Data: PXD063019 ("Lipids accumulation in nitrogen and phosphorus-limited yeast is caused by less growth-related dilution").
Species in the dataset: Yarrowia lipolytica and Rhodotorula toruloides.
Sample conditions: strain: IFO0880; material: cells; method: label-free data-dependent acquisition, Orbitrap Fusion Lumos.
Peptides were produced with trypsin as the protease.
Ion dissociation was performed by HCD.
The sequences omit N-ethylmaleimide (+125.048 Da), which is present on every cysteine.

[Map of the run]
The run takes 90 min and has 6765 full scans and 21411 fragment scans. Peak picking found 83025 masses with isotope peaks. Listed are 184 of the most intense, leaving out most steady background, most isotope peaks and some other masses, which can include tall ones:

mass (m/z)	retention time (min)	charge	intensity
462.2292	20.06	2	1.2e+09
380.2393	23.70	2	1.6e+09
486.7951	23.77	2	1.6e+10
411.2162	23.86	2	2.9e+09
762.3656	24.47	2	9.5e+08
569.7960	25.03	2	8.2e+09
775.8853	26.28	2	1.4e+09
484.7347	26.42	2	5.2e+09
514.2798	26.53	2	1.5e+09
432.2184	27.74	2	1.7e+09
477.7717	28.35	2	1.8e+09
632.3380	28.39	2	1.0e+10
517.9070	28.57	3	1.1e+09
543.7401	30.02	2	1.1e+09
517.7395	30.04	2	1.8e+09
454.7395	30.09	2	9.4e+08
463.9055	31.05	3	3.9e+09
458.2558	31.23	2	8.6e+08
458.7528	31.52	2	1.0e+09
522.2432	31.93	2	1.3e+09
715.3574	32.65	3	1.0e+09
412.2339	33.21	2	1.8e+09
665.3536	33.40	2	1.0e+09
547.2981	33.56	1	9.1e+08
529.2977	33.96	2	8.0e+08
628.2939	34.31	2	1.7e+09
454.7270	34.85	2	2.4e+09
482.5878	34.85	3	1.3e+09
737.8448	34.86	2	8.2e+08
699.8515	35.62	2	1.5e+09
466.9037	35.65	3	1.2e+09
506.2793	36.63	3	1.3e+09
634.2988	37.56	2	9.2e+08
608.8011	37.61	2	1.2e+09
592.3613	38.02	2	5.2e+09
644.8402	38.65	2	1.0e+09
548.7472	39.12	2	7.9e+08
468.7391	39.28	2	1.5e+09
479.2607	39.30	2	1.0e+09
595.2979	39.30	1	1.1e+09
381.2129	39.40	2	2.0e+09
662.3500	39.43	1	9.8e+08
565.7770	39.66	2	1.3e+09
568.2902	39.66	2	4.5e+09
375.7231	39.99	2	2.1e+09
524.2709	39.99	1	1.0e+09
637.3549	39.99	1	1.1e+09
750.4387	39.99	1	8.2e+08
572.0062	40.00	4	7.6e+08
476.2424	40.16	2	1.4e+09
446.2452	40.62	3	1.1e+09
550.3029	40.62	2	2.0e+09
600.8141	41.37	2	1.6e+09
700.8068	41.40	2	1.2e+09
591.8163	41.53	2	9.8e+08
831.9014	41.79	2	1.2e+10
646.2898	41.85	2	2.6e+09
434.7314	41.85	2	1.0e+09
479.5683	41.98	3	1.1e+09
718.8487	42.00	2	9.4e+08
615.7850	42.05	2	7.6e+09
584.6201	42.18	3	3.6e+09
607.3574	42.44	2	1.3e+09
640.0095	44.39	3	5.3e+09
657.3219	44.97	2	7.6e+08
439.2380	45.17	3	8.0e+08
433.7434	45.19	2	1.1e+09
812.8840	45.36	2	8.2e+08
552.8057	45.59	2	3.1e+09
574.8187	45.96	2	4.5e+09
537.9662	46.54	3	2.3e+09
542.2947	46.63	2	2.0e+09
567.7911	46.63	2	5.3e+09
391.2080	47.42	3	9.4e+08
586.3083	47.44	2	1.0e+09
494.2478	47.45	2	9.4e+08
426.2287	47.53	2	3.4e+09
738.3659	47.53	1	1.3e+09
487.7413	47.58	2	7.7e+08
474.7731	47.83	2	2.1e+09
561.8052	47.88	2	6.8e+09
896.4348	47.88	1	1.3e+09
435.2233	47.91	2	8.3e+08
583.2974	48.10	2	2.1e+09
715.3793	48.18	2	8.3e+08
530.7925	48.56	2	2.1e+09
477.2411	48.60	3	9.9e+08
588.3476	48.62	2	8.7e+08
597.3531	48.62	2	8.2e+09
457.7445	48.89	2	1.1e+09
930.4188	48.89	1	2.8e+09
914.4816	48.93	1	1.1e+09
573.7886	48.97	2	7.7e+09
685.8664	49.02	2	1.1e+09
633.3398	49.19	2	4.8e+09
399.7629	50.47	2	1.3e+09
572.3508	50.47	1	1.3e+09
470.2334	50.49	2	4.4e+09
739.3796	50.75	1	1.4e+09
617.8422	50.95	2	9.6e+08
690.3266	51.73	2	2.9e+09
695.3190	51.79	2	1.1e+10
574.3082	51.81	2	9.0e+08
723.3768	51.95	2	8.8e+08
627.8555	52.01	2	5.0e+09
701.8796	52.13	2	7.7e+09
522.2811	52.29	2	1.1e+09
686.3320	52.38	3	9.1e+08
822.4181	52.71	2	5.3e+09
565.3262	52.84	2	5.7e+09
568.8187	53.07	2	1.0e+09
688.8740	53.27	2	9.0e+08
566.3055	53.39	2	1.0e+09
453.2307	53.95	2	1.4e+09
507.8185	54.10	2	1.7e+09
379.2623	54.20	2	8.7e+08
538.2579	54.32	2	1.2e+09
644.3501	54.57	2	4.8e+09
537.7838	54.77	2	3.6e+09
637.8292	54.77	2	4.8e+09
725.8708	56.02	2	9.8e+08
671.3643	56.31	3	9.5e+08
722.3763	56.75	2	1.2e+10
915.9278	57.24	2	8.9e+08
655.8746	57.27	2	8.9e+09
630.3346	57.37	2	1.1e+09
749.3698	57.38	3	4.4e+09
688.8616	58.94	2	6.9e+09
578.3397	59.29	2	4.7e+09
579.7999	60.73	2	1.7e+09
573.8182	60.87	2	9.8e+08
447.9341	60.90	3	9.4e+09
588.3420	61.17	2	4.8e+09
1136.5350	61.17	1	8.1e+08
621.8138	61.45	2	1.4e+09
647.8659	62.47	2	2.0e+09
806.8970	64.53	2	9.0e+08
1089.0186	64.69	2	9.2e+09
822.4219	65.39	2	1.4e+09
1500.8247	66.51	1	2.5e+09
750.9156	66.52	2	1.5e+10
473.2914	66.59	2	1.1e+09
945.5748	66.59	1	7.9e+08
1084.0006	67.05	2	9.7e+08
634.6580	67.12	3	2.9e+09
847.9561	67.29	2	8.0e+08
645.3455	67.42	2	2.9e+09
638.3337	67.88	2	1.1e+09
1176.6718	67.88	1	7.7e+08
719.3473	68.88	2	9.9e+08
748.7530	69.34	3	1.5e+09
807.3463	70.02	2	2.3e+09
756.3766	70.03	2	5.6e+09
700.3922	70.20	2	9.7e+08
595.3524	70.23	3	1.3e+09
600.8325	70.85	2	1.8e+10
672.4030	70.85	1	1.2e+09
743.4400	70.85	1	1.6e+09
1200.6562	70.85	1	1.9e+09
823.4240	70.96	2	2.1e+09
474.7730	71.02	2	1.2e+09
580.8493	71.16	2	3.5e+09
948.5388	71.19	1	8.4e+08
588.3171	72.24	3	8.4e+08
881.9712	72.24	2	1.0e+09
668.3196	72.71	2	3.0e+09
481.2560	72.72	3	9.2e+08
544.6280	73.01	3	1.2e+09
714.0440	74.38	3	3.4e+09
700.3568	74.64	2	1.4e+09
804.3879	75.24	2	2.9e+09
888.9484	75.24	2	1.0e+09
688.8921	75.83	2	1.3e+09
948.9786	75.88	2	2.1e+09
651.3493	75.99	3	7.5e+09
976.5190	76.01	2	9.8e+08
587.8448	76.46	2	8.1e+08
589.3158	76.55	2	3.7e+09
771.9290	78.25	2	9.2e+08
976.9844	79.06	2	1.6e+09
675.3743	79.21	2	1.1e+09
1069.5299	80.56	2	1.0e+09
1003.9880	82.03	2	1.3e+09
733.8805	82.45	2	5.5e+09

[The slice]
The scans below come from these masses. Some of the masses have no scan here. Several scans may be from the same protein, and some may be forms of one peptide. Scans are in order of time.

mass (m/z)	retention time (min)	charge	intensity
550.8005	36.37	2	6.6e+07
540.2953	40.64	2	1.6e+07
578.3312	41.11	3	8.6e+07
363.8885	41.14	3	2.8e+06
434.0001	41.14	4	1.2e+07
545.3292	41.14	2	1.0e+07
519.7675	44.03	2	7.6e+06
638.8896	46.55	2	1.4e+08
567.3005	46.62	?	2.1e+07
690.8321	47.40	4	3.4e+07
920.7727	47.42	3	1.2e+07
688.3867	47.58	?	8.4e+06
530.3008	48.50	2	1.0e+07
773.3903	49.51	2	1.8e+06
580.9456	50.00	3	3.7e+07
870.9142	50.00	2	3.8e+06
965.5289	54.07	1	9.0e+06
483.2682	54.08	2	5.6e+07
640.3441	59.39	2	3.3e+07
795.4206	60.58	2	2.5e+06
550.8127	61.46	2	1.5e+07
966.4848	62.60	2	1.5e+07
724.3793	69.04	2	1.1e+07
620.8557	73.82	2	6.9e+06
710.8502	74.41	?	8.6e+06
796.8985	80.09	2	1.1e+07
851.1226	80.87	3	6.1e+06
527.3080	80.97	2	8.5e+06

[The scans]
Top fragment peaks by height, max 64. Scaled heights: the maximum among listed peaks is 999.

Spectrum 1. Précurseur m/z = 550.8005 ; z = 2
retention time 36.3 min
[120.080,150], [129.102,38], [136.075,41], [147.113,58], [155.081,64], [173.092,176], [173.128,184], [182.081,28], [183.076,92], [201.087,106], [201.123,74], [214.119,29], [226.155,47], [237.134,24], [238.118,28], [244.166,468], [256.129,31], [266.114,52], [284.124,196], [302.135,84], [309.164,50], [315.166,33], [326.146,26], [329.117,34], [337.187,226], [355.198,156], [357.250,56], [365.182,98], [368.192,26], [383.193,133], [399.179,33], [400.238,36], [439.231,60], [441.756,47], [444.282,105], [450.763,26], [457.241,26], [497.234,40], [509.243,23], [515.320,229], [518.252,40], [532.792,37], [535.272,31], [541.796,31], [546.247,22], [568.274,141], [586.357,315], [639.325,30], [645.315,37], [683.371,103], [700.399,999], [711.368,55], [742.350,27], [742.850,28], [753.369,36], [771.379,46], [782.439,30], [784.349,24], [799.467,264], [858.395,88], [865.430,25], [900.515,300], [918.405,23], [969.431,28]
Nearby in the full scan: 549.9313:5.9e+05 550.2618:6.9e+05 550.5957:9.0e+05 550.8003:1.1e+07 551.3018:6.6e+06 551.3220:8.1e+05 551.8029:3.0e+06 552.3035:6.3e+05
Ion assignments:
  147.113 y1
  244.166 y2
  357.250 y3
  444.282 y4
  515.320 y5
  586.357 y6
  700.399 y7
  799.467 y8
  400.238 y8(2+)
  900.515 y9
  450.763 y9(2+)
  201.087 b2
  302.135 b3
  129.102 y1-H2O
  226.155 y2-H2O
  683.371 y7-NH3
  782.439 y8-NH3
  441.756 y9-H2O(2+)
  183.076 b2-H2O
  284.124 b3-H2O
  383.193 b4-H2O
  497.234 b5-H2O
  568.274 b6-H2O
  173.092 a2
  541.796 prec-H2O(2+)
  173.128 TV-CO internal
  201.123 TV internal
  214.119 VN internal
  315.166 TVN internal
Top hit: EATVNAASLPK
Estimated probability: 99%
Could also be: none close

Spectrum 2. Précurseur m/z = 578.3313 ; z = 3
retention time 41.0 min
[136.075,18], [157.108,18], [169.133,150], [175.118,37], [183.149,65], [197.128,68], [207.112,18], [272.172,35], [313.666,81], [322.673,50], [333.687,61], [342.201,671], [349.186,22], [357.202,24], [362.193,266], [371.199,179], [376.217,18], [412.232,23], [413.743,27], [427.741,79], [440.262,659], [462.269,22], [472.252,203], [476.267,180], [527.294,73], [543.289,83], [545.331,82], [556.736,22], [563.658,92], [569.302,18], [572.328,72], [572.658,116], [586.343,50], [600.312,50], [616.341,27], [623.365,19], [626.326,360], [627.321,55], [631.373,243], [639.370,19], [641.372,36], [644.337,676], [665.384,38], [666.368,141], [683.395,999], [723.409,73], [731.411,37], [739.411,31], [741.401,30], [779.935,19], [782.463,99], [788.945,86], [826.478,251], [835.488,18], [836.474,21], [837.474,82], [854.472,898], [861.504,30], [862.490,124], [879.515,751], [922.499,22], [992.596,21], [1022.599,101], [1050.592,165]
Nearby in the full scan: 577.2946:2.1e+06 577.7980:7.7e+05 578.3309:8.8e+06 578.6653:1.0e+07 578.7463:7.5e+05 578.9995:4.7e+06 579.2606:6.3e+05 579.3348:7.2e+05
Ion assignments:
  175.118 y1
  272.172 y2
  586.343 y5
  683.395 y6
  342.201 y6(2+)
  782.463 y7
  879.515 y8
  440.262 y8(2+)
  992.596 y9
  545.331 y10(2+)
  631.373 y12(2+)
  739.411 y14(2+)
  788.945 y15(2+)
  472.252 b4
  543.289 b5
  644.337 b6
  322.673 b6(2+)
  371.199 b7(2+)
  854.472 b8
  427.741 b8(2+)
  476.267 b9(2+)
  1050.592 b10
  731.411 b14(2+)
  779.935 b15(2+)
  157.108 y1-H2O
  665.384 y6-H2O
  666.368 y6-NH3
  333.687 y6-NH3(2+)
  861.504 y8-H2O
  862.490 y8-NH3
  626.326 b6-H2O
  313.666 b6-H2O(2+)
  362.193 b7-H2O(2+)
  616.341 a6
  826.478 a8
  1022.599 a10
  572.328 prec-H2O(3+)
  572.658 prec-NH3(3+)
  169.133 PV-CO internal
  197.128 PV internal
  412.232 PGTR internal
Top hit: RVTDATPIPVPGTRPR
Estimated probability: 99%
Could also be: none close

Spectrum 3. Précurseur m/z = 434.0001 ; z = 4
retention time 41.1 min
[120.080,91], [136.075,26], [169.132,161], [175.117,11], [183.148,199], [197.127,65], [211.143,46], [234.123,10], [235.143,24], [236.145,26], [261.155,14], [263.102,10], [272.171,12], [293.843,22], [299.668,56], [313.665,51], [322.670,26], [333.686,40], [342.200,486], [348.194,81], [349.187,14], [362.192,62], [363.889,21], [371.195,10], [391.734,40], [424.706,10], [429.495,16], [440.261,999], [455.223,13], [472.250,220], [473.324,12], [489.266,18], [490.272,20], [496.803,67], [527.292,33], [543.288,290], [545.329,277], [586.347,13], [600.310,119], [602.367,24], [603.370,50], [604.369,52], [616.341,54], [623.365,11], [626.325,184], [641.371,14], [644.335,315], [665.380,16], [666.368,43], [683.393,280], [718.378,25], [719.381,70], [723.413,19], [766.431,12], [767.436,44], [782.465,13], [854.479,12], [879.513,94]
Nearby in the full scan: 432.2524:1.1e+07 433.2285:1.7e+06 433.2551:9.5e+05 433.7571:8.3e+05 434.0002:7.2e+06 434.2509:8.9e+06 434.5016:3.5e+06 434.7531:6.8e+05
The same neutral mass as scan 2, in a different charge state and at about the same time. The peaks in common include that scan's y2, y5, y6, y6(2+), y7, y8, y8(2+) and y10(2+).
Ion assignments:
  175.117 y1
  272.171 y2
  586.347 y5
  683.393 y6
  342.200 y6(2+)
  782.465 y7
  391.734 y7(2+)
  879.513 y8
  440.261 y8(2+)
  293.843 y8(3+)
  496.803 y9(2+)
  545.329 y10(2+)
  363.889 y10(3+)
  472.250 b4
  543.288 b5
  644.335 b6
  322.670 b6(2+)
  371.195 b7(2+)
  854.479 b8
  665.380 y6-H2O
  666.368 y6-NH3
  333.686 y6-NH3(2+)
  120.080 b2-NH3(2+)
  455.223 b4-NH3
  626.325 b6-H2O
  313.665 b6-H2O(2+)
  362.192 b7-H2O(2+)
  616.341 a6
  429.495 prec-H2O(4+)
  169.132 PV-CO internal
  183.148 PI-CO internal
  197.127 PV internal
  211.143 PI internal
Top hit: RVTDATPIPVPGTRPR
Estimated probability: 99%
Could also be: none close

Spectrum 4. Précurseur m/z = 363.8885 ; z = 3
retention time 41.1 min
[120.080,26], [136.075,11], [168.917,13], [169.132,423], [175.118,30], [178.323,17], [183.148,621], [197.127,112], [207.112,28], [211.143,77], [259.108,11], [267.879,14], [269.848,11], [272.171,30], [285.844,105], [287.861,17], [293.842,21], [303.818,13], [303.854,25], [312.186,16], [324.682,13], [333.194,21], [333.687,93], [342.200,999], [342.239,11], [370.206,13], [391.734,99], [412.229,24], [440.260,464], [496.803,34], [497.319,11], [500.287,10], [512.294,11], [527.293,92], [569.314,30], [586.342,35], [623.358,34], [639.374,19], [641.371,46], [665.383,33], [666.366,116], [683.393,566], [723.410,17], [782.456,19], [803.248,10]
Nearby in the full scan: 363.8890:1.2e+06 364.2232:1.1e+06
Against scan 3, this peptide measures about 643.33 Da lighter. The two peak together, so the shorter may have broken off the longer in the ion source. Recurring here: that scan's y5, y6, y6(2+), y7, y7(2+), y8(2+), y8(3+) and y9(2+).
Ion assignments:
  175.118 y1
  272.171 y2
  586.342 y5
  683.393 y6
  342.200 y6(2+)
  782.456 y7
  391.734 y7(2+)
  440.260 y8(2+)
  293.842 y8(3+)
  496.803 y9(2+)
  211.143 b2
  512.294 y4-NH3
  569.314 y5-NH3
  665.383 y6-H2O
  666.366 y6-NH3
  333.194 y6-H2O(2+)
  333.687 y6-NH3(2+)
  183.148 a2
  169.132 PV-CO internal
  197.127 PV internal
  412.229 PGTR internal
Top hit: PIPVPGTRPR
Estimated probability: 99%
Could also be: none close

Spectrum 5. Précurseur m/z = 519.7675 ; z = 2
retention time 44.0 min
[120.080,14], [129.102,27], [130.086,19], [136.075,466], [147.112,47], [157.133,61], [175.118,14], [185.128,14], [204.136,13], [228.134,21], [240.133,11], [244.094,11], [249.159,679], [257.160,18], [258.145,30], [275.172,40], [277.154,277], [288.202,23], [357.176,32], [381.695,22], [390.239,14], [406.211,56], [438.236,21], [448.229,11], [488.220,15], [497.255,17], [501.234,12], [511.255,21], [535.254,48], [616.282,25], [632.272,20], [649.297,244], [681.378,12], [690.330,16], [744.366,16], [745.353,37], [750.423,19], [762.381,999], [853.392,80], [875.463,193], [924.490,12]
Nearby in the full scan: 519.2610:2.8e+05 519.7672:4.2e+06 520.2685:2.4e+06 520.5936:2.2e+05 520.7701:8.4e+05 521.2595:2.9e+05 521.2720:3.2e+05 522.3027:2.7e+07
Ion assignments:
  147.112 y1
  275.172 y2
  406.211 y3
  535.254 y4
  649.297 y5
  762.381 y6
  381.695 y6(2+)
  875.463 y7
  438.236 y7(2+)
  277.154 b2
  390.239 b3
  129.102 y1-H2O
  130.086 y1-NH3
  257.160 y2-H2O
  258.145 y2-NH3
  632.272 y5-NH3
  744.366 y6-H2O
  745.353 y6-NH3
  249.159 a2
  511.255 prec-NH3(2+)
  228.134 LN internal
  244.094 NE internal
  357.176 LNE internal
  488.220 LNEM internal
  136.075 Imm-Y
Top hit: YLLNEMQK
Estimated probability: 99%
Could also be: none close

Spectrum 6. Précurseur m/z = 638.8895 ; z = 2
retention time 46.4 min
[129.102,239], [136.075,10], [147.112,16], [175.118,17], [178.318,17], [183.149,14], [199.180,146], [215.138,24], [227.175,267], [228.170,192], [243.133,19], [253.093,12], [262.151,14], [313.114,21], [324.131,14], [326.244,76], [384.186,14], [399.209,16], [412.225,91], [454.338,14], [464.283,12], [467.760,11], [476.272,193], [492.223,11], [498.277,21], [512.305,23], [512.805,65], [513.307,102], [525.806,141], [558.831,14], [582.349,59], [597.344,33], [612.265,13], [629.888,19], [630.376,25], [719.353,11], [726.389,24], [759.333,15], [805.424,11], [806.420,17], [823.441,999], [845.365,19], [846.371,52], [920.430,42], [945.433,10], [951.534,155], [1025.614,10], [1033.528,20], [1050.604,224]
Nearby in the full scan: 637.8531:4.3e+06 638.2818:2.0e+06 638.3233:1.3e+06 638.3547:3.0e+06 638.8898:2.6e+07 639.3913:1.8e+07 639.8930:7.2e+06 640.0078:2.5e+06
Ion assignments:
  175.118 y1
  262.151 y2
  399.209 y3
  1050.604 y9
  525.806 y9(2+)
  582.349 y10(2+)
  227.175 b2
  199.180 a2
  629.888 prec-H2O(2+)
  630.376 prec-NH3(2+)
Top hit: LLAPLKELHSR
Estimated probability: 70%
Could also be: none close

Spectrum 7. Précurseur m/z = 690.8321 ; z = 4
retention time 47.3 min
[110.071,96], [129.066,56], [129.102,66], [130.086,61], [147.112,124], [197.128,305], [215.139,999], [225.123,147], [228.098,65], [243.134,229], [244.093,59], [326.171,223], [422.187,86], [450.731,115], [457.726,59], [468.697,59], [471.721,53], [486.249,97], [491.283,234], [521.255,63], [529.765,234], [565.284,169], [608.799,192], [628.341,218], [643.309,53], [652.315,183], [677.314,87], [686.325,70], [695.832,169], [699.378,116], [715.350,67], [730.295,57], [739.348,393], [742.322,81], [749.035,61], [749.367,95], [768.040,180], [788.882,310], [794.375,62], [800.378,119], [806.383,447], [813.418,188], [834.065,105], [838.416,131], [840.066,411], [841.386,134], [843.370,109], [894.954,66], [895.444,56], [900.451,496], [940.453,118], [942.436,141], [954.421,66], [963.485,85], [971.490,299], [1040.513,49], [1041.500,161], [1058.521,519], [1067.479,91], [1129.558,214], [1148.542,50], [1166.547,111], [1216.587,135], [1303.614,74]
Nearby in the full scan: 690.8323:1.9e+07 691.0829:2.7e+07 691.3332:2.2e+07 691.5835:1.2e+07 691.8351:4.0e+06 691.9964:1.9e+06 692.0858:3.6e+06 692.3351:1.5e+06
Ion assignments:
  147.112 y1
  491.283 y5
  628.341 y6
  699.378 y7
  813.418 y8
  900.451 y9
  450.731 y9(2+)
  971.490 y10
  486.249 y10(2+)
  1058.521 y11
  529.765 y11(2+)
  1129.558 y12
  565.284 y12(2+)
  1216.587 y13
  608.799 y13(2+)
  1303.614 y14
  652.315 y14(2+)
  695.832 y15(2+)
  739.348 y16(2+)
  788.882 y17(2+)
  838.416 y18(2+)
  894.954 y19(2+)
  963.485 y20(2+)
  715.350 y22(3+)
  749.035 y23(3+)
  768.040 y24(3+)
  806.383 y25(3+)
  840.066 y26(3+)
  243.134 b2
  129.102 y1-H2O
  130.086 y1-NH3
  1040.513 y11-H2O
  1041.500 y11-NH3
  521.255 y11-NH3(2+)
  643.309 y14-H2O(2+)
  225.123 b2-H2O
  326.171 b3-H2O
  1067.479 b10-H2O
  1166.547 b11-H2O
  215.139 a2
  686.325 prec-H2O(4+)
  110.071 Imm-H
  749.367 y23(3+)+i
Top hit: ELTN[Deamidated]GTSMHLVVSSSSASASNAHGSSIK
Estimated probability: 90%
Could also be: none close

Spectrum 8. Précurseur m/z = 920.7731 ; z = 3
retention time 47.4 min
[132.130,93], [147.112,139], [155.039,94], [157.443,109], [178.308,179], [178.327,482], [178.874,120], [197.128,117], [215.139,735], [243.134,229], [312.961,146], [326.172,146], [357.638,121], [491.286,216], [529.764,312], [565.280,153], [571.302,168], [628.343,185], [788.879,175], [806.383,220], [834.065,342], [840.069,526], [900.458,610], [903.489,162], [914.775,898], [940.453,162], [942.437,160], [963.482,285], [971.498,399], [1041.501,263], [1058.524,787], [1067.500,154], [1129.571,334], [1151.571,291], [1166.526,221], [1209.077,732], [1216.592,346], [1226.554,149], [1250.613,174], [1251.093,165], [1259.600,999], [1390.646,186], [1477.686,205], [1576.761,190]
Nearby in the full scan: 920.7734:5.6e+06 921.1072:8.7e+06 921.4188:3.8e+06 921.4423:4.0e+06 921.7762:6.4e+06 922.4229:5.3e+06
Same neutral mass as scan 7, in a different charge state and at about the same time. Shared peaks include that scan's y11(2+), y12, y12(2+), y13, y17(2+), y20(2+), y25(3+) and y26(3+).
Ion assignments:
  147.112 y1
  491.286 y5
  628.343 y6
  900.458 y9
  971.498 y10
  1058.524 y11
  529.764 y11(2+)
  1129.571 y12
  565.280 y12(2+)
  1216.592 y13
  1390.646 y15
  1477.686 y16
  1576.761 y17
  788.879 y17(2+)
  963.482 y20(2+)
  1151.571 y24(2+)
  1209.077 y25(2+)
  806.383 y25(3+)
  1259.600 y26(2+)
  840.069 y26(3+)
  243.134 b2
  1041.501 y11-NH3
  1250.613 y26-H2O(2+)
  1251.093 y26-NH3(2+)
  326.172 b3-H2O
  1067.500 b10-H2O
  215.139 a2
  914.775 prec-H2O(3+)
Top hit: ELTN[Deamidated]GTSMHLVVSSSSASASNAHGSSIK
Estimated probability: 90%
Could also be: none close

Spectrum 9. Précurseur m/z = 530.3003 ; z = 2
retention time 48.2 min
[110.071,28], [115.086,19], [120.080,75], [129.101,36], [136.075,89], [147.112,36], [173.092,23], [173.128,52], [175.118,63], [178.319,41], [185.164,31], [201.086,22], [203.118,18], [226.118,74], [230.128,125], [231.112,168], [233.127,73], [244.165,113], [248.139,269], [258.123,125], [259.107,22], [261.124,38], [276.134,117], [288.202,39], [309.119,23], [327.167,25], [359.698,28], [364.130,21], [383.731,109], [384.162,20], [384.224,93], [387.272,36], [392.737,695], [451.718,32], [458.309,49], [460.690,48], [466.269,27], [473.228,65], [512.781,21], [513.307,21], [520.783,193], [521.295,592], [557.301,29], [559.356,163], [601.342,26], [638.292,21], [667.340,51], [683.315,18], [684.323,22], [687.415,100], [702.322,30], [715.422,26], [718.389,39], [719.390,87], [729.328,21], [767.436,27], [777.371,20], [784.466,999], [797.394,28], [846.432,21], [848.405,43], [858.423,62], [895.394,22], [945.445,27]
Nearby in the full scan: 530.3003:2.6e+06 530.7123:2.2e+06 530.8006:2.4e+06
Ion assignments:
  175.118 y1
  288.202 y2
  387.272 y3
  458.309 y4
  559.356 y5
  687.415 y6
  784.466 y7
  392.737 y7(2+)
  466.269 y8(2+)
  276.134 b2
  767.436 y7-NH3
  383.731 y7-H2O(2+)
  384.224 y7-NH3(2+)
  258.123 b2-H2O
  259.107 b2-NH3
  248.139 a2
  521.295 prec-H2O(2+)
  173.092 TA internal
  226.118 PQ internal
  327.167 PQT internal
  120.080 Imm-F
Top hit: QFPQTAVLR
Estimated probability: 99%
Could also be: none close

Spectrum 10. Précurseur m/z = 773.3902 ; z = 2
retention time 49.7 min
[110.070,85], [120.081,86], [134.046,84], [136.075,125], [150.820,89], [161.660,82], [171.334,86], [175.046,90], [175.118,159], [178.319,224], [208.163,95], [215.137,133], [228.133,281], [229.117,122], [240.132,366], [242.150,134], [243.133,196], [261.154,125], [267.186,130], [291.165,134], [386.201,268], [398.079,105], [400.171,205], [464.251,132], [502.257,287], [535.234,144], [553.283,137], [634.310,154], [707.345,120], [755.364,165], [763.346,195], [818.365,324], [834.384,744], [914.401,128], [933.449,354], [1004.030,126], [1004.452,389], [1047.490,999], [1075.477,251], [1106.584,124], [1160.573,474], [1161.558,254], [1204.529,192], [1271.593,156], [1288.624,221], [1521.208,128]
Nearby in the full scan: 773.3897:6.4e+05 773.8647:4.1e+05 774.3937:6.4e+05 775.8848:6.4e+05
Ion assignments:
  291.165 y3
  535.234 y5
  763.346 y7
  834.384 y8
  933.449 y9
  1047.490 y10
  1160.573 y11
  1288.624 y12
  386.201 b4
  1271.593 y12-NH3
  240.132 b3-H2O
  228.133 VQ internal
  229.117 EV internal
  242.150 QI internal
Top hit: ASVQINVAEVDESGK
Estimated probability: 99%
Could also be: none close

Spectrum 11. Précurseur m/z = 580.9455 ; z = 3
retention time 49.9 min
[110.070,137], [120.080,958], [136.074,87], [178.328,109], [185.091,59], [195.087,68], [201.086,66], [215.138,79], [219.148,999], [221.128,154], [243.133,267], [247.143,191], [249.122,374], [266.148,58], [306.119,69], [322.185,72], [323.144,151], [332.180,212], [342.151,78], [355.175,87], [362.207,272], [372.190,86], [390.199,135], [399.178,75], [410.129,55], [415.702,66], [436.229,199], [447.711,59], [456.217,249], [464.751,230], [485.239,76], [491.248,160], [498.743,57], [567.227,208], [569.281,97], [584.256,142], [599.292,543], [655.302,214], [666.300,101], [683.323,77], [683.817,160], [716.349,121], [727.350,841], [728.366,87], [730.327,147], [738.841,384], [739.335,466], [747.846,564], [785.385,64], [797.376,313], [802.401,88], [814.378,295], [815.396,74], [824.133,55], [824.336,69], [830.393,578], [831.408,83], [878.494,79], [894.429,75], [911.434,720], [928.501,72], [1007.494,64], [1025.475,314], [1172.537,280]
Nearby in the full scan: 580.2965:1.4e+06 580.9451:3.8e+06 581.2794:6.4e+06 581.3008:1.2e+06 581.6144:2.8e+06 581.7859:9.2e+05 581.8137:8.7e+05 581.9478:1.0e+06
Ion assignments:
  322.185 y2
  436.229 y3
  599.292 y4
  727.350 y5
  814.378 y6
  911.434 y7
  456.217 y7(2+)
  1025.475 y8
  1172.537 y9
  655.302 y10(2+)
  683.817 y11(2+)
  747.846 y12(2+)
  797.376 y13(2+)
  247.143 b2
  569.281 b5
  716.349 b6
  830.393 b7
  415.702 b7(2+)
  399.178 y6-NH3(2+)
  447.711 y7-NH3(2+)
  738.841 y12-H2O(2+)
  739.335 y12-NH3(2+)
  498.743 b9-H2O(2+)
  219.148 a2
  802.401 a7
  185.091 PS internal
  195.087 GH internal
  323.144 QGH internal
  110.070 Imm-H
  120.080 Imm-F
  136.074 Imm-Y
Top hit: FVQGHFNPSQYNFR
Estimated probability: 99%
Could also be: none close

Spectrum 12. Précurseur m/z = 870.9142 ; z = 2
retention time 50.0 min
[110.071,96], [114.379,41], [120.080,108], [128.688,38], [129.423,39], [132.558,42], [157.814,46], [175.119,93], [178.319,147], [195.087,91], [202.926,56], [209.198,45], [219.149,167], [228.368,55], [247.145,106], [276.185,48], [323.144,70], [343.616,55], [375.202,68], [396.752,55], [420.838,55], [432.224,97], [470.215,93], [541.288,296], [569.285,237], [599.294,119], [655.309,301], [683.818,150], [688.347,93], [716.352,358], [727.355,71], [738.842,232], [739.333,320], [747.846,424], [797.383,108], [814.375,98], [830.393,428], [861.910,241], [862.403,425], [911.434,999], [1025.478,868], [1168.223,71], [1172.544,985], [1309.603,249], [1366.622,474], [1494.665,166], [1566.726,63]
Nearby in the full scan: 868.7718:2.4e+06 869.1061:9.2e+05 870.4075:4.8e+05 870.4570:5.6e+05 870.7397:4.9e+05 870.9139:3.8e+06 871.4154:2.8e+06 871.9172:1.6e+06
Same neutral mass as scan 11, at another charge and at about the same time. The peaks in common include that scan's y6, y7, y8, y9, y10(2+), y11(2+), y12(2+) and y13(2+).
Ion assignments:
  175.119 y1
  599.294 y4
  727.355 y5
  814.375 y6
  911.434 y7
  1025.478 y8
  1172.544 y9
  1309.603 y10
  655.309 y10(2+)
  1366.622 y11
  683.818 y11(2+)
  747.846 y12(2+)
  797.383 y13(2+)
  247.145 b2
  375.202 b3
  432.224 b4
  569.285 b5
  716.352 b6
  830.393 b7
  1566.726 b13
  738.842 y12-H2O(2+)
  739.333 y12-NH3(2+)
  219.149 a2
  541.288 a5
  861.910 prec-H2O(2+)
  862.403 prec-NH3(2+)
  195.087 GH internal
  323.144 QGH internal
  470.215 QGHF internal
  110.071 Imm-H
  120.080 Imm-F
Top hit: FVQGHFNPSQYNFR
Estimated probability: 99%
Could also be: none close

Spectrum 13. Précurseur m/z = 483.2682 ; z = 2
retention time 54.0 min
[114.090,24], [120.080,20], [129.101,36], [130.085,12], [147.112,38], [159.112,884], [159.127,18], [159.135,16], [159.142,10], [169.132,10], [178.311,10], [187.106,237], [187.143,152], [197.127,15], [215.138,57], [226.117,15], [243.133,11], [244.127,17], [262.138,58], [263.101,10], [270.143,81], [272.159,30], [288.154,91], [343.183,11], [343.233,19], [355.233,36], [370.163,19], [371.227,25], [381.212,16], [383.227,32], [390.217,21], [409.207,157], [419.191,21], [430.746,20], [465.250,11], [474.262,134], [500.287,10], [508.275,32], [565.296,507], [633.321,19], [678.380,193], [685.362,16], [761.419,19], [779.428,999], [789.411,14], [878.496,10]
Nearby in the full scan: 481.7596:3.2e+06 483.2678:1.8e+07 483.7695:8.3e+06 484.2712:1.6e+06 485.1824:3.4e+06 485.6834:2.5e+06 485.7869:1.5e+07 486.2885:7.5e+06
Ion assignments:
  147.112 y1
  262.138 y2
  409.207 y3
  508.275 y4
  565.296 y5
  678.380 y6
  779.428 y7
  390.217 y7(2+)
  878.496 y8
  187.106 b2
  288.154 b3
  129.101 y1-H2O
  130.085 y1-NH3
  244.127 y2-H2O
  761.419 y7-H2O
  381.212 y7-H2O(2+)
  430.746 y8-H2O(2+)
  270.143 b3-H2O
  383.227 b4-H2O
  159.112 a2
  474.262 prec-H2O(2+)
  187.143 TI-CO internal
  197.127 TI-H2O internal
  215.138 TI internal
  263.101 FD internal
  272.159 TIG internal
  371.227 VTIG internal
  419.191 GVFD internal
  120.080 Imm-F
Top hit: SVTIGVFDK
Estimated probability: 99%
Could also be: none close

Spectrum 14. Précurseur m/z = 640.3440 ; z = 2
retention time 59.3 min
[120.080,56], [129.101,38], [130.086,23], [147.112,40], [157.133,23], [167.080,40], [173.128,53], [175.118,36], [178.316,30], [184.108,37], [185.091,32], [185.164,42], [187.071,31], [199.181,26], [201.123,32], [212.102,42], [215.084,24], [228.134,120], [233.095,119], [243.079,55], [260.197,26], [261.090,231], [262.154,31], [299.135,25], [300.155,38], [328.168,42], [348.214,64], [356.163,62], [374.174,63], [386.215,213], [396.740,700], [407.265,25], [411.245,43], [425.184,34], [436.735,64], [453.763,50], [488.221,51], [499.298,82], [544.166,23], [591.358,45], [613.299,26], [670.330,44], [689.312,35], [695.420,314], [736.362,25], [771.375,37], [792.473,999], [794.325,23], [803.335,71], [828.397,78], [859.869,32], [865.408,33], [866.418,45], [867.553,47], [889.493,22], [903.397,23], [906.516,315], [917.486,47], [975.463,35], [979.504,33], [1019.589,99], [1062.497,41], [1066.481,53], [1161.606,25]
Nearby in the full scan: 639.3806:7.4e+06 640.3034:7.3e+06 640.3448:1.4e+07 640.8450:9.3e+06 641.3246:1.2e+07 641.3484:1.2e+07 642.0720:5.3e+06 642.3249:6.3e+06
Ion assignments:
  175.118 y1
  386.215 y4
  499.298 y5
  695.420 y7
  348.214 y7(2+)
  792.473 y8
  396.740 y8(2+)
  906.516 y9
  453.763 y9(2+)
  261.090 b2
  374.174 b3
  488.221 b4
  889.493 y9-NH3
  243.079 b2-H2O
  356.163 b3-H2O
  233.095 a2
  184.108 NP-CO internal
  212.102 NP internal
  228.134 IN internal
  407.265 PPVL internal
Top hit: EMINPPVLPGGR
Estimated probability: 99%
Could also be: none close
Likely co-fragmented peptide: LSICGEESFGTGSDHVR (3+, m/z 640.29): b2 201.123, y3 411.245, y6 670.330, y7 771.375, y8 828.397, y9 975.463, y10 1062.497

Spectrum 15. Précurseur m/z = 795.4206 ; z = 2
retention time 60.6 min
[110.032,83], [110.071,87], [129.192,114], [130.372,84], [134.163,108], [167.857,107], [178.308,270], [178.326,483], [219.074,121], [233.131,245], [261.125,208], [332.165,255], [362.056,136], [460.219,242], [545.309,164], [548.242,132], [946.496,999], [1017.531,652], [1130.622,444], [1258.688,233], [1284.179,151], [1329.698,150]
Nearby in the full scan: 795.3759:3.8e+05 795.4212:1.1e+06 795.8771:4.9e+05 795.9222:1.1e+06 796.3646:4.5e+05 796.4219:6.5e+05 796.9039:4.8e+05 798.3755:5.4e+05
Ion assignments:
  946.496 y10
  1017.531 y11
  1130.622 y12
  1258.688 y13
  1329.698 y14
  261.125 b2
  332.165 b3
  460.219 b4
  233.131 a2
Top hit: M[Oxidation]LAQIAPGGTGVSPFK
Estimated probability: 90%
Could also be: none close

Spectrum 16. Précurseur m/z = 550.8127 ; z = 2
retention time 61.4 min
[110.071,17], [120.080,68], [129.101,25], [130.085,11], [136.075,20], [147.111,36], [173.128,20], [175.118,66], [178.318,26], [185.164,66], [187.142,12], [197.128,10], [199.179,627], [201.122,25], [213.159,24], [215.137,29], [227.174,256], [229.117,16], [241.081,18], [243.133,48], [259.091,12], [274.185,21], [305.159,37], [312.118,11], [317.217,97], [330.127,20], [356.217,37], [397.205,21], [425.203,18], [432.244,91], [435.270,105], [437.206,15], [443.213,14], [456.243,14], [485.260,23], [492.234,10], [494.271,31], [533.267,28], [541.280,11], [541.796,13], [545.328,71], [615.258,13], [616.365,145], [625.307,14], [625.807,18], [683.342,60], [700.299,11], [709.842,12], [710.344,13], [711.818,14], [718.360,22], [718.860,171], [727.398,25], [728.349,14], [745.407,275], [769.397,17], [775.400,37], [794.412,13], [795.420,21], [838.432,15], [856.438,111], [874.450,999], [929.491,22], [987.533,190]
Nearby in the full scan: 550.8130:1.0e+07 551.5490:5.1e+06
Ion assignments:
  147.111 y1
  317.217 y3
  432.244 y4
  545.328 y5
  616.365 y6
  745.407 y7
  874.450 y8
  987.533 y9
  494.271 y9(2+)
  227.174 b2
  356.217 b3
  485.260 b4
  129.101 y1-H2O
  130.085 y1-NH3
  727.398 y7-H2O
  856.438 y8-H2O
  199.179 a2
  201.122 ID-CO internal
  215.137 LE-CO internal
  229.117 ID internal
  241.081 EE-H2O internal
  243.133 LE internal
  259.091 EE internal
  312.118 EEA-H2O internal
  330.127 EEA internal
  443.213 LEEA internal
Top hit: LLEEAIDGLK
Estimated probability: 99%
Could also be: none close

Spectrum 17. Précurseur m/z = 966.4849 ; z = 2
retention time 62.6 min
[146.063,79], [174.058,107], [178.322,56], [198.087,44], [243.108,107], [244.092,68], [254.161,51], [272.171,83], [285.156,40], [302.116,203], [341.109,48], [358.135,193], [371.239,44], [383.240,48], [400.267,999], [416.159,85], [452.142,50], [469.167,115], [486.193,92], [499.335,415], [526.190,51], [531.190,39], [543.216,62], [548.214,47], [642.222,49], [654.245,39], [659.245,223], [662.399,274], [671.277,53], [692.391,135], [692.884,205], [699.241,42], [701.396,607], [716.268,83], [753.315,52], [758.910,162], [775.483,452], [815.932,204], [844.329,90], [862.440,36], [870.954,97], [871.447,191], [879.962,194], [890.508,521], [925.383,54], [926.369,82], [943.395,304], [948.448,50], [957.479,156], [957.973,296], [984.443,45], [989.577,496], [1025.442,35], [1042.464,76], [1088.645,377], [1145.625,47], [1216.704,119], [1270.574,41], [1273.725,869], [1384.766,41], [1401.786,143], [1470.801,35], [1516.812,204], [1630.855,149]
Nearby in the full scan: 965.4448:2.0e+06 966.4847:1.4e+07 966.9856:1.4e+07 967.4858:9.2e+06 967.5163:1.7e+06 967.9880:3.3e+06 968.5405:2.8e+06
Ion assignments:
  400.267 y3
  499.335 y4
  662.399 y5
  775.483 y6
  890.508 y7
  989.577 y8
  1088.645 y9
  1216.704 y10
  1273.725 y11
  1401.786 y12
  701.396 y12(2+)
  1516.812 y13
  758.910 y13(2+)
  1630.855 y14
  815.932 y14(2+)
  879.962 y15(2+)
  174.058 b1
  302.116 b2
  416.159 b3
  531.190 b4
  659.245 b5
  716.268 b6
  844.329 b7
  943.395 b8
  1042.464 b9
  1270.574 b11
  383.240 y3-NH3
  1384.766 y12-NH3
  692.391 y12-H2O(2+)
  692.884 y12-NH3(2+)
  870.954 y15-H2O(2+)
  871.447 y15-NH3(2+)
  642.222 b5-NH3
  699.241 b6-NH3
  925.383 b8-H2O
  926.369 b8-NH3
  1025.442 b9-NH3
  146.063 a1
  957.479 prec-H2O(2+)
  957.973 prec-NH3(2+)
  243.108 QN internal
  244.092 DQ internal
  254.161 PR internal
  285.156 GQV internal
  358.135 QND internal
  486.193 QNDQ internal
Top hit: [Acetyl]-MQNDQGQVVDLYVPRK
Estimated probability: 99%
Could also be: none close

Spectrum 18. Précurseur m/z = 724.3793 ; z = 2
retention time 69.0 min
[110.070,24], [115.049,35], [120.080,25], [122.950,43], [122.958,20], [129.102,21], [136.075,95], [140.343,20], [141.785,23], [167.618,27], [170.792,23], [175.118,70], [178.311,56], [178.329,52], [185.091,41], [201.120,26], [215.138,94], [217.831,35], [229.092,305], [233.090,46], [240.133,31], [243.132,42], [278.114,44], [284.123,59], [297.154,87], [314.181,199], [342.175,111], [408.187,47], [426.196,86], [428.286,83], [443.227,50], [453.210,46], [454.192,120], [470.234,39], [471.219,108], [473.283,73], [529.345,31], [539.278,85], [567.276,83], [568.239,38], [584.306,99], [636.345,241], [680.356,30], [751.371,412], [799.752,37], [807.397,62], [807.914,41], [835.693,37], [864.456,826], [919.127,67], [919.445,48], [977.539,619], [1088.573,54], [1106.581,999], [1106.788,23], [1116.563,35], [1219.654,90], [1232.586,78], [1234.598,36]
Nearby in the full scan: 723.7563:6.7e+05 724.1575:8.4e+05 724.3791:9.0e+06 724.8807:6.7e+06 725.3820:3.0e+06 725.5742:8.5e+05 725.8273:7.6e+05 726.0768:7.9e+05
Ion assignments:
  175.118 y1
  473.283 y4
  636.345 y5
  751.371 y6
  864.456 y7
  977.539 y8
  1106.581 y9
  1219.654 y10
  115.049 b2
  229.092 b3
  342.175 b4
  471.219 b5
  584.306 b6
  1088.573 y9-H2O
  453.210 b5-H2O
  454.192 b5-NH3
  567.276 b6-NH3
  680.356 b7-NH3
  314.181 a4
  443.227 a5
  215.138 IE-CO internal
  243.132 IE internal
  278.114 YN internal
  136.075 Imm-Y
Top hit: GGNIEILDYNLAR
Estimated probability: 99%
Could also be: none close

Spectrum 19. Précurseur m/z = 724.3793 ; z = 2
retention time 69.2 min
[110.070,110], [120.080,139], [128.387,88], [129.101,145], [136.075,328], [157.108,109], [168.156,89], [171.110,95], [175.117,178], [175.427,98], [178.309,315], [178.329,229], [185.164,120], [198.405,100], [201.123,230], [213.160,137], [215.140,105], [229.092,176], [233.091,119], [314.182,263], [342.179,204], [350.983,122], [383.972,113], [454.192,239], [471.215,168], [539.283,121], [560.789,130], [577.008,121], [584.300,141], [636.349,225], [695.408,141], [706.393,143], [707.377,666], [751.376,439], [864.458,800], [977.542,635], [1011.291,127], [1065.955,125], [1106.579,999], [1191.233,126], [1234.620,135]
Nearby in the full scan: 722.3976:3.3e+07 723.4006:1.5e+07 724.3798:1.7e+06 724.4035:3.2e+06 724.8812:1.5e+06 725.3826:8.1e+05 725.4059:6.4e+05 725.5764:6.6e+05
Same precursor as scan 18 and at about the same time. Shared peaks include scan 18's b5, b6, y1, y5, y6, y7, y8 and y9.
Ion assignments:
  175.117 y1
  636.349 y5
  751.376 y6
  864.458 y7
  977.542 y8
  1106.579 y9
  229.092 b3
  342.179 b4
  471.215 b5
  584.300 b6
  157.108 y1-H2O
  454.192 b5-NH3
  314.182 a4
  136.075 Imm-Y
Top hit: GGNIEILDYNLAR
Estimated probability: 99%
Could also be: none close

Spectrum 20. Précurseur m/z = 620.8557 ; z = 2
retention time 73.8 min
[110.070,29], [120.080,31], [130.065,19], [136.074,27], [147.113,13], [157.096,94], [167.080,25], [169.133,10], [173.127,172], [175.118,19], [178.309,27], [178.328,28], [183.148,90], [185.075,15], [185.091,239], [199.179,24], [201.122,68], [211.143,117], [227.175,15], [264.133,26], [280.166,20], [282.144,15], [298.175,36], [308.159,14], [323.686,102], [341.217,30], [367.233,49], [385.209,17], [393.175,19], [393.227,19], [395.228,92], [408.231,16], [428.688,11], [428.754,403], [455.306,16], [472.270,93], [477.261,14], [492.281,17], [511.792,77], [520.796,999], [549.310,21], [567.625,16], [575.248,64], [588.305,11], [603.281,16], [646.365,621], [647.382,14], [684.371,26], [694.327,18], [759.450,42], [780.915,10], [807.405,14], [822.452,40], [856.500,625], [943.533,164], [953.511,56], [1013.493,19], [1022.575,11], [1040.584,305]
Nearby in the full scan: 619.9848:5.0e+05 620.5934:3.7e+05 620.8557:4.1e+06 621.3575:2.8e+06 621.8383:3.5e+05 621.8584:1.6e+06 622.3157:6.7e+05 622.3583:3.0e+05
Ion assignments:
  175.118 y1
  393.227 y3
  549.310 y5
  646.365 y6
  323.686 y6(2+)
  759.450 y7
  856.500 y8
  428.754 y8(2+)
  943.533 y9
  472.270 y9(2+)
  1040.584 y10
  520.796 y10(2+)
  201.122 b2
  298.175 b3
  385.209 b4
  1022.575 y10-H2O
  511.792 y10-H2O(2+)
  280.166 b3-H2O
  173.127 a2
  157.096 GV internal
  167.080 PS-H2O internal
  183.148 LP-CO internal
  185.091 PS internal
  211.143 LP internal
  264.133 PSP-H2O internal
  282.144 PSP internal
  367.233 LPGV internal
  395.228 LPSP internal
  492.281 PSPLP internal
  120.080 Imm-F
Top hit: SLPSPLPGVFAR
Estimated probability: 99%
Could also be: none close

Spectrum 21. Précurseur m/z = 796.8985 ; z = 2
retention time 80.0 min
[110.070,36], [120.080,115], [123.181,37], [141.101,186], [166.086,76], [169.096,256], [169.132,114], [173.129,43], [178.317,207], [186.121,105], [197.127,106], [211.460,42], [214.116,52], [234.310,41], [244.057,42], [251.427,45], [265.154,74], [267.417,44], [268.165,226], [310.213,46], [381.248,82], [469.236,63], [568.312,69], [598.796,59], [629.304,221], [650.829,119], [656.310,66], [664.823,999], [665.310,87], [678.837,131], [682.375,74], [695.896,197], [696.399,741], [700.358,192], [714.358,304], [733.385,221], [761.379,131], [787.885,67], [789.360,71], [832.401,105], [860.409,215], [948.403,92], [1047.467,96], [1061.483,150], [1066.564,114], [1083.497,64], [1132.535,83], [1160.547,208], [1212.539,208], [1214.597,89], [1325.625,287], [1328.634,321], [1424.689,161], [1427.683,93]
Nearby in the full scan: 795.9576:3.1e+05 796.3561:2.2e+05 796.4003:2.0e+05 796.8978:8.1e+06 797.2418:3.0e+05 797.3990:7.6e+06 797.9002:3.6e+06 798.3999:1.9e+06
Ion assignments:
  166.086 y1
  265.154 y2
  733.385 y7
  1212.539 y10
  1325.625 y11
  1424.689 y12
  761.379 y13(2+)
  169.096 b2
  268.165 b3
  381.248 b4
  860.409 b7
  1214.597 b11
  1328.634 b12
  664.823 b12(2+)
  714.358 b13(2+)
  1083.497 b10-H2O
  598.796 b11-H2O(2+)
  656.310 b12-NH3(2+)
  141.101 a2
  787.885 prec-H2O(2+)
  169.132 PV-CO internal
  186.121 NV-CO internal
  197.127 PV internal
  214.116 NV internal
  310.213 PVL internal
  469.236 PGSLN internal
  110.070 Imm-H
  120.080 Imm-F
Top hit: APVLNCHPGSLNVF
Estimated probability: 99%
Could also be: none close

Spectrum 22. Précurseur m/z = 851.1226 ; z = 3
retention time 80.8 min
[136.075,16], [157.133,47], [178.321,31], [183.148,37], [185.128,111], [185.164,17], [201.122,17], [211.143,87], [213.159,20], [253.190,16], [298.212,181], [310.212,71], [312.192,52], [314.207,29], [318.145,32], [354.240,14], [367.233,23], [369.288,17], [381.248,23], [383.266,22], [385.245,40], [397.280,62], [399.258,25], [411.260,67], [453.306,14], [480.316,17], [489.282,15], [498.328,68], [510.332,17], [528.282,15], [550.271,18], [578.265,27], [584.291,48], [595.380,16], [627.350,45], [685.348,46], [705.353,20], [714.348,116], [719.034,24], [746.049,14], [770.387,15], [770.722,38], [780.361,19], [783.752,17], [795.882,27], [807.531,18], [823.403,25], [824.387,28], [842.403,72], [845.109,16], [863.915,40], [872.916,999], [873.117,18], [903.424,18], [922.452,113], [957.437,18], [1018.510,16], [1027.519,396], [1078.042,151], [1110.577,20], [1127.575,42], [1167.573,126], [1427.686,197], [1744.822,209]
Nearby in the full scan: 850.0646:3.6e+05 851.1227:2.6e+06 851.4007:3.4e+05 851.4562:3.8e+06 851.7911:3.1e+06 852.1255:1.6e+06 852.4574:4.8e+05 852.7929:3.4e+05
Ion assignments:
  489.282 y5
  705.353 y7
  842.403 y8
  957.437 y9
  1167.573 y11
  584.291 y11(2+)
  1427.686 y13
  714.348 y13(2+)
  795.882 y14(2+)
  824.387 y15(2+)
  1744.822 y16
  872.916 y16(2+)
  922.452 y17(2+)
  1027.519 y19(2+)
  1078.042 y20(2+)
  1127.575 y21(2+)
  185.128 b2
  298.212 b3
  397.280 b4
  498.328 b5
  595.380 b6
  807.531 b8
  863.915 y16-H2O(2+)
  1018.510 y19-H2O(2+)
  480.316 b5-H2O
  157.133 a2
  369.288 a4
  845.109 prec-H2O(3+)
  183.148 PL-CO internal
  185.164 IV-CO internal
  201.122 VT internal
  211.143 PL internal
  213.159 IV internal
  310.212 PLV internal
  312.192 TPL internal
  314.207 IVT internal
  318.145 PGY internal
  367.233 LVPG internal
  411.260 IVTP internal
  627.350 PLVPGY internal
  136.075 Imm-Y
Top hit: AIIVTPLVPGYPYPLDHSEAGSVR
Estimated probability: 99%
Could also be: none close

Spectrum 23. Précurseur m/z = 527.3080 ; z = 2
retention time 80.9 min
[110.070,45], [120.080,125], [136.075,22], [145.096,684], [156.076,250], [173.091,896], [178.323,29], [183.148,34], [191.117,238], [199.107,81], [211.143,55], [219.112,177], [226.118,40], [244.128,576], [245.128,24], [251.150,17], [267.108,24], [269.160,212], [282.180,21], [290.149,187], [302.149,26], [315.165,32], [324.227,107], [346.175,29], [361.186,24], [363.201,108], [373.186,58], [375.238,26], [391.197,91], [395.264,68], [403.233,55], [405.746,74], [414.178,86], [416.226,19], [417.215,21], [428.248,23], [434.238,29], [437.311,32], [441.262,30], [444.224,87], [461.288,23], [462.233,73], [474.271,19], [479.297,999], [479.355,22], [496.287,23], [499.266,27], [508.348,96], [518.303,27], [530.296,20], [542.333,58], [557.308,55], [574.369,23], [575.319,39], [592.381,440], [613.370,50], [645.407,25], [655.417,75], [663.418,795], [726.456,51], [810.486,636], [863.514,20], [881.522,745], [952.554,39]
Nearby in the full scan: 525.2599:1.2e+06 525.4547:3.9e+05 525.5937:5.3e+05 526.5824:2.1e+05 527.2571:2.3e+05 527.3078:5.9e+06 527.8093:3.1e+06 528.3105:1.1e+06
Ion assignments:
  156.076 y1
  269.160 y2
  479.297 y4
  592.381 y5
  663.418 y6
  810.486 y7
  405.746 y7(2+)
  881.522 y8
  441.262 y8(2+)
  952.554 y9
  173.091 b2
  244.128 b3
  391.197 b4
  462.233 b5
  575.319 b6
  251.150 y2-H2O
  461.288 y4-H2O
  226.118 b3-H2O
  373.186 b4-H2O
  444.224 b5-H2O
  557.308 b6-H2O
  145.096 a2
  363.201 a4
  434.238 a5
  518.303 prec-H2O(2+)
  183.148 LP-CO internal
  191.117 AF-CO internal
  211.143 LP internal
  219.112 AF internal
  282.180 ALP internal
  290.149 AAF internal
  324.227 LPI internal
  361.186 AAFA internal
  395.264 ALPI internal
  403.233 AFAL internal
  437.311 LPIL internal
  110.070 Imm-H
  120.080 Imm-F
Top hit: TAAFALPILH
Estimated probability: 99%
Could also be: none close

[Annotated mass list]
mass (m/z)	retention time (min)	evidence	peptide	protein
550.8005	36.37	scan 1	EATVNAASLPK	Ribosomal RNA-processing protein 44 (A0A0K3C816)
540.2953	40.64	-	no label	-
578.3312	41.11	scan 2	RVTDATPIPVPGTRPR	BY PROTMAP: gi|472587901|gb|EMS25397.1| 37S ribosomal protein [Rhodosporidium toruloides NP11] gi|647401595|emb|CDR47950.1| RHTO0S15e04082g1_1 [Rhodosporidium toruloides] (A0A0K3CEH6)
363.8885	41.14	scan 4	PIPVPGTRPR	BY PROTMAP: gi|472587901|gb|EMS25397.1| 37S ribosomal protein [Rhodosporidium toruloides NP11] gi|647401595|emb|CDR47950.1| RHTO0S15e04082g1_1 [Rhodosporidium toruloides] (A0A0K3CEH6)
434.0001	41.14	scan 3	RVTDATPIPVPGTRPR	BY PROTMAP: gi|472587901|gb|EMS25397.1| 37S ribosomal protein [Rhodosporidium toruloides NP11] gi|647401595|emb|CDR47950.1| RHTO0S15e04082g1_1 [Rhodosporidium toruloides] (A0A0K3CEH6)
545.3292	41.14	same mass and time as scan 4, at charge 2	PIPVPGTRPR	BY PROTMAP: gi|472587901|gb|EMS25397.1| 37S ribosomal protein [Rhodosporidium toruloides NP11] gi|647401595|emb|CDR47950.1| RHTO0S15e04082g1_1 [Rhodosporidium toruloides] (A0A0K3CEH6)
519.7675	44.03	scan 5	YLLNEMQK	Autophagy-related protein 11 (A0A0K3CFH6)
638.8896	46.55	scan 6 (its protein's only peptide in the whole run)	LLAPLKELHSR (uncertain)	RHTO0S27e00826g1_1 (A0A061BHP9), if the peptide is right (rests on one peptide)
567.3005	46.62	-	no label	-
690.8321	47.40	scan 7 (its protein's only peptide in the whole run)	ELTN[Deamidated]GTSMHLVVSSSSASASNAHGSSIK	Ubiquitin-like domain-containing protein (A0A0K3CVG8) (rests on one peptide)
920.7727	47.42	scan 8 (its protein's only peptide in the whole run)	ELTN[Deamidated]GTSMHLVVSSSSASASNAHGSSIK	Ubiquitin-like domain-containing protein (A0A0K3CVG8) (rests on one peptide)
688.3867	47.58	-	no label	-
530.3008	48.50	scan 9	QFPQTAVLR	Ribosomal RNA-processing protein 44 (A0A0K3C816)
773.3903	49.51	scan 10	ASVQINVAEVDESGK	40S ribosomal protein S21 (A0A061ASF9)
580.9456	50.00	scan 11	FVQGHFNPSQYNFR	Ribosomal RNA-processing protein 44 (A0A0K3C816)
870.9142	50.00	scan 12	FVQGHFNPSQYNFR	Ribosomal RNA-processing protein 44 (A0A0K3C816)
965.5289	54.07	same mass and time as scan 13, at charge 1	SVTIGVFDK	Ribosomal RNA-processing protein 44 (A0A0K3C816)
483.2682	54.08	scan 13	SVTIGVFDK	Ribosomal RNA-processing protein 44 (A0A0K3C816)
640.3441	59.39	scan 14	EMINPPVLPGGR	BY PROTMAP: gi|472587901|gb|EMS25397.1| 37S ribosomal protein [Rhodosporidium toruloides NP11] gi|647401595|emb|CDR47950.1| RHTO0S15e04082g1_1 [Rhodosporidium toruloides] (A0A0K3CEH6)
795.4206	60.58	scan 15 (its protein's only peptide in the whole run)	M[Oxidation]LAQIAPGGTGVSPFK	BY PROTMAP: gi|472583454|gb|EMS21087.1| RRM domain-containing protein [Rhodosporidium toruloides NP11] gi|647396813|emb|CDR39386.1| RHTO0S04e04610g1_1 [Rhodosporidium toruloides] (A0A0K3CJX6) (rests on one peptide)
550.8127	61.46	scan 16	LLEEAIDGLK	Autophagy-related protein 11 (A0A0K3CFH6)
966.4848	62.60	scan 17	[Acetyl]-MQNDQGQVVDLYVPRK	40S ribosomal protein S21 (A0A061ASF9)
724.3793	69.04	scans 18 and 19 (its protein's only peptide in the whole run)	GGNIEILDYNLAR	Uncharacterized protein (A0A2T0AI56) (rests on one peptide)
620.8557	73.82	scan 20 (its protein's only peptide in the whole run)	SLPSPLPGVFAR	BY PROTMAP: gi|472584523|gb|EMS22109.1| Rho guanyl-nucleotide exchange factor [Rhodosporidium toruloides NP11] gi|647399370|emb|CDR43995.1| RHTO0S08e09098g1_1 [Rhodosporidium toruloides] (A0A0K3CE55) (rests on one peptide)
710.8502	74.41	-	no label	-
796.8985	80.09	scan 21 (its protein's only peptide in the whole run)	APVLNCHPGSLNVF	Ubiquitin-like domain-containing protein (A0A0K3CVG8) (rests on one peptide)
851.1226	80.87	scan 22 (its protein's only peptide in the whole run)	AIIVTPLVPGYPYPLDHSEAGSVR	Phospholipase D1 (A0A2T0AAG6) (rests on one peptide)
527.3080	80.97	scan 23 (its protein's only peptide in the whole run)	TAAFALPILH	BY PROTMAP: gi|472583684|gb|EMS21308.1| ATP-dependent rrna helicase rrp3 [Rhodosporidium toruloides NP11] gi|647403272|emb|CDR49414.1| RHTO0S26e01244g1_1 [Rhodosporidium toruloides] (A0A0K3CDB7) (rests on one peptide)

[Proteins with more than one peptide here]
- Scans 1, 9, 11, 12 and 13: 4 peptides of Ribosomal RNA-processing protein 44 (FGENESH: predicted gene_3.156, A0A0K3C816). These scans cover residues 286-310, 748-756 and 981-989 of its 1020 residues.
- Scans 2, 3, 4 and 14: 3 peptides of BY PROTMAP: gi|472587901|gb|EMS25397.1| 37S ribosomal protein [Rhodosporidium toruloides NP11] gi|647401595|emb|CDR47950.1| RHTO0S15e04082g1_1 [Rhodosporidium toruloides] (FGENESH: predicted gene_7.370, A0A0K3CEH6). These scans cover residues 182-193 and 237-252 of its 257 residues.
- Scans 5 and 16: 2 peptides of Autophagy-related protein 11 (FGENESH: predicted gene_3.268, A0A0K3CFH6). These scans cover residues 391-398 and 775-784 of its 1462 residues.
- Scans 7, 8 and 21: 2 peptides of Ubiquitin-like domain-containing protein (FGENESH: predicted gene_17.10, A0A0K3CVG8). These scans cover residues 2-15 and 131-158 of its 331 residues.
- Scans 10 and 17: 2 peptides of 40S ribosomal protein S21 (FGENESH: predicted gene_6.340, A0A061ASF9). These scans cover residues 1-16 and 30-44 of its 86 residues.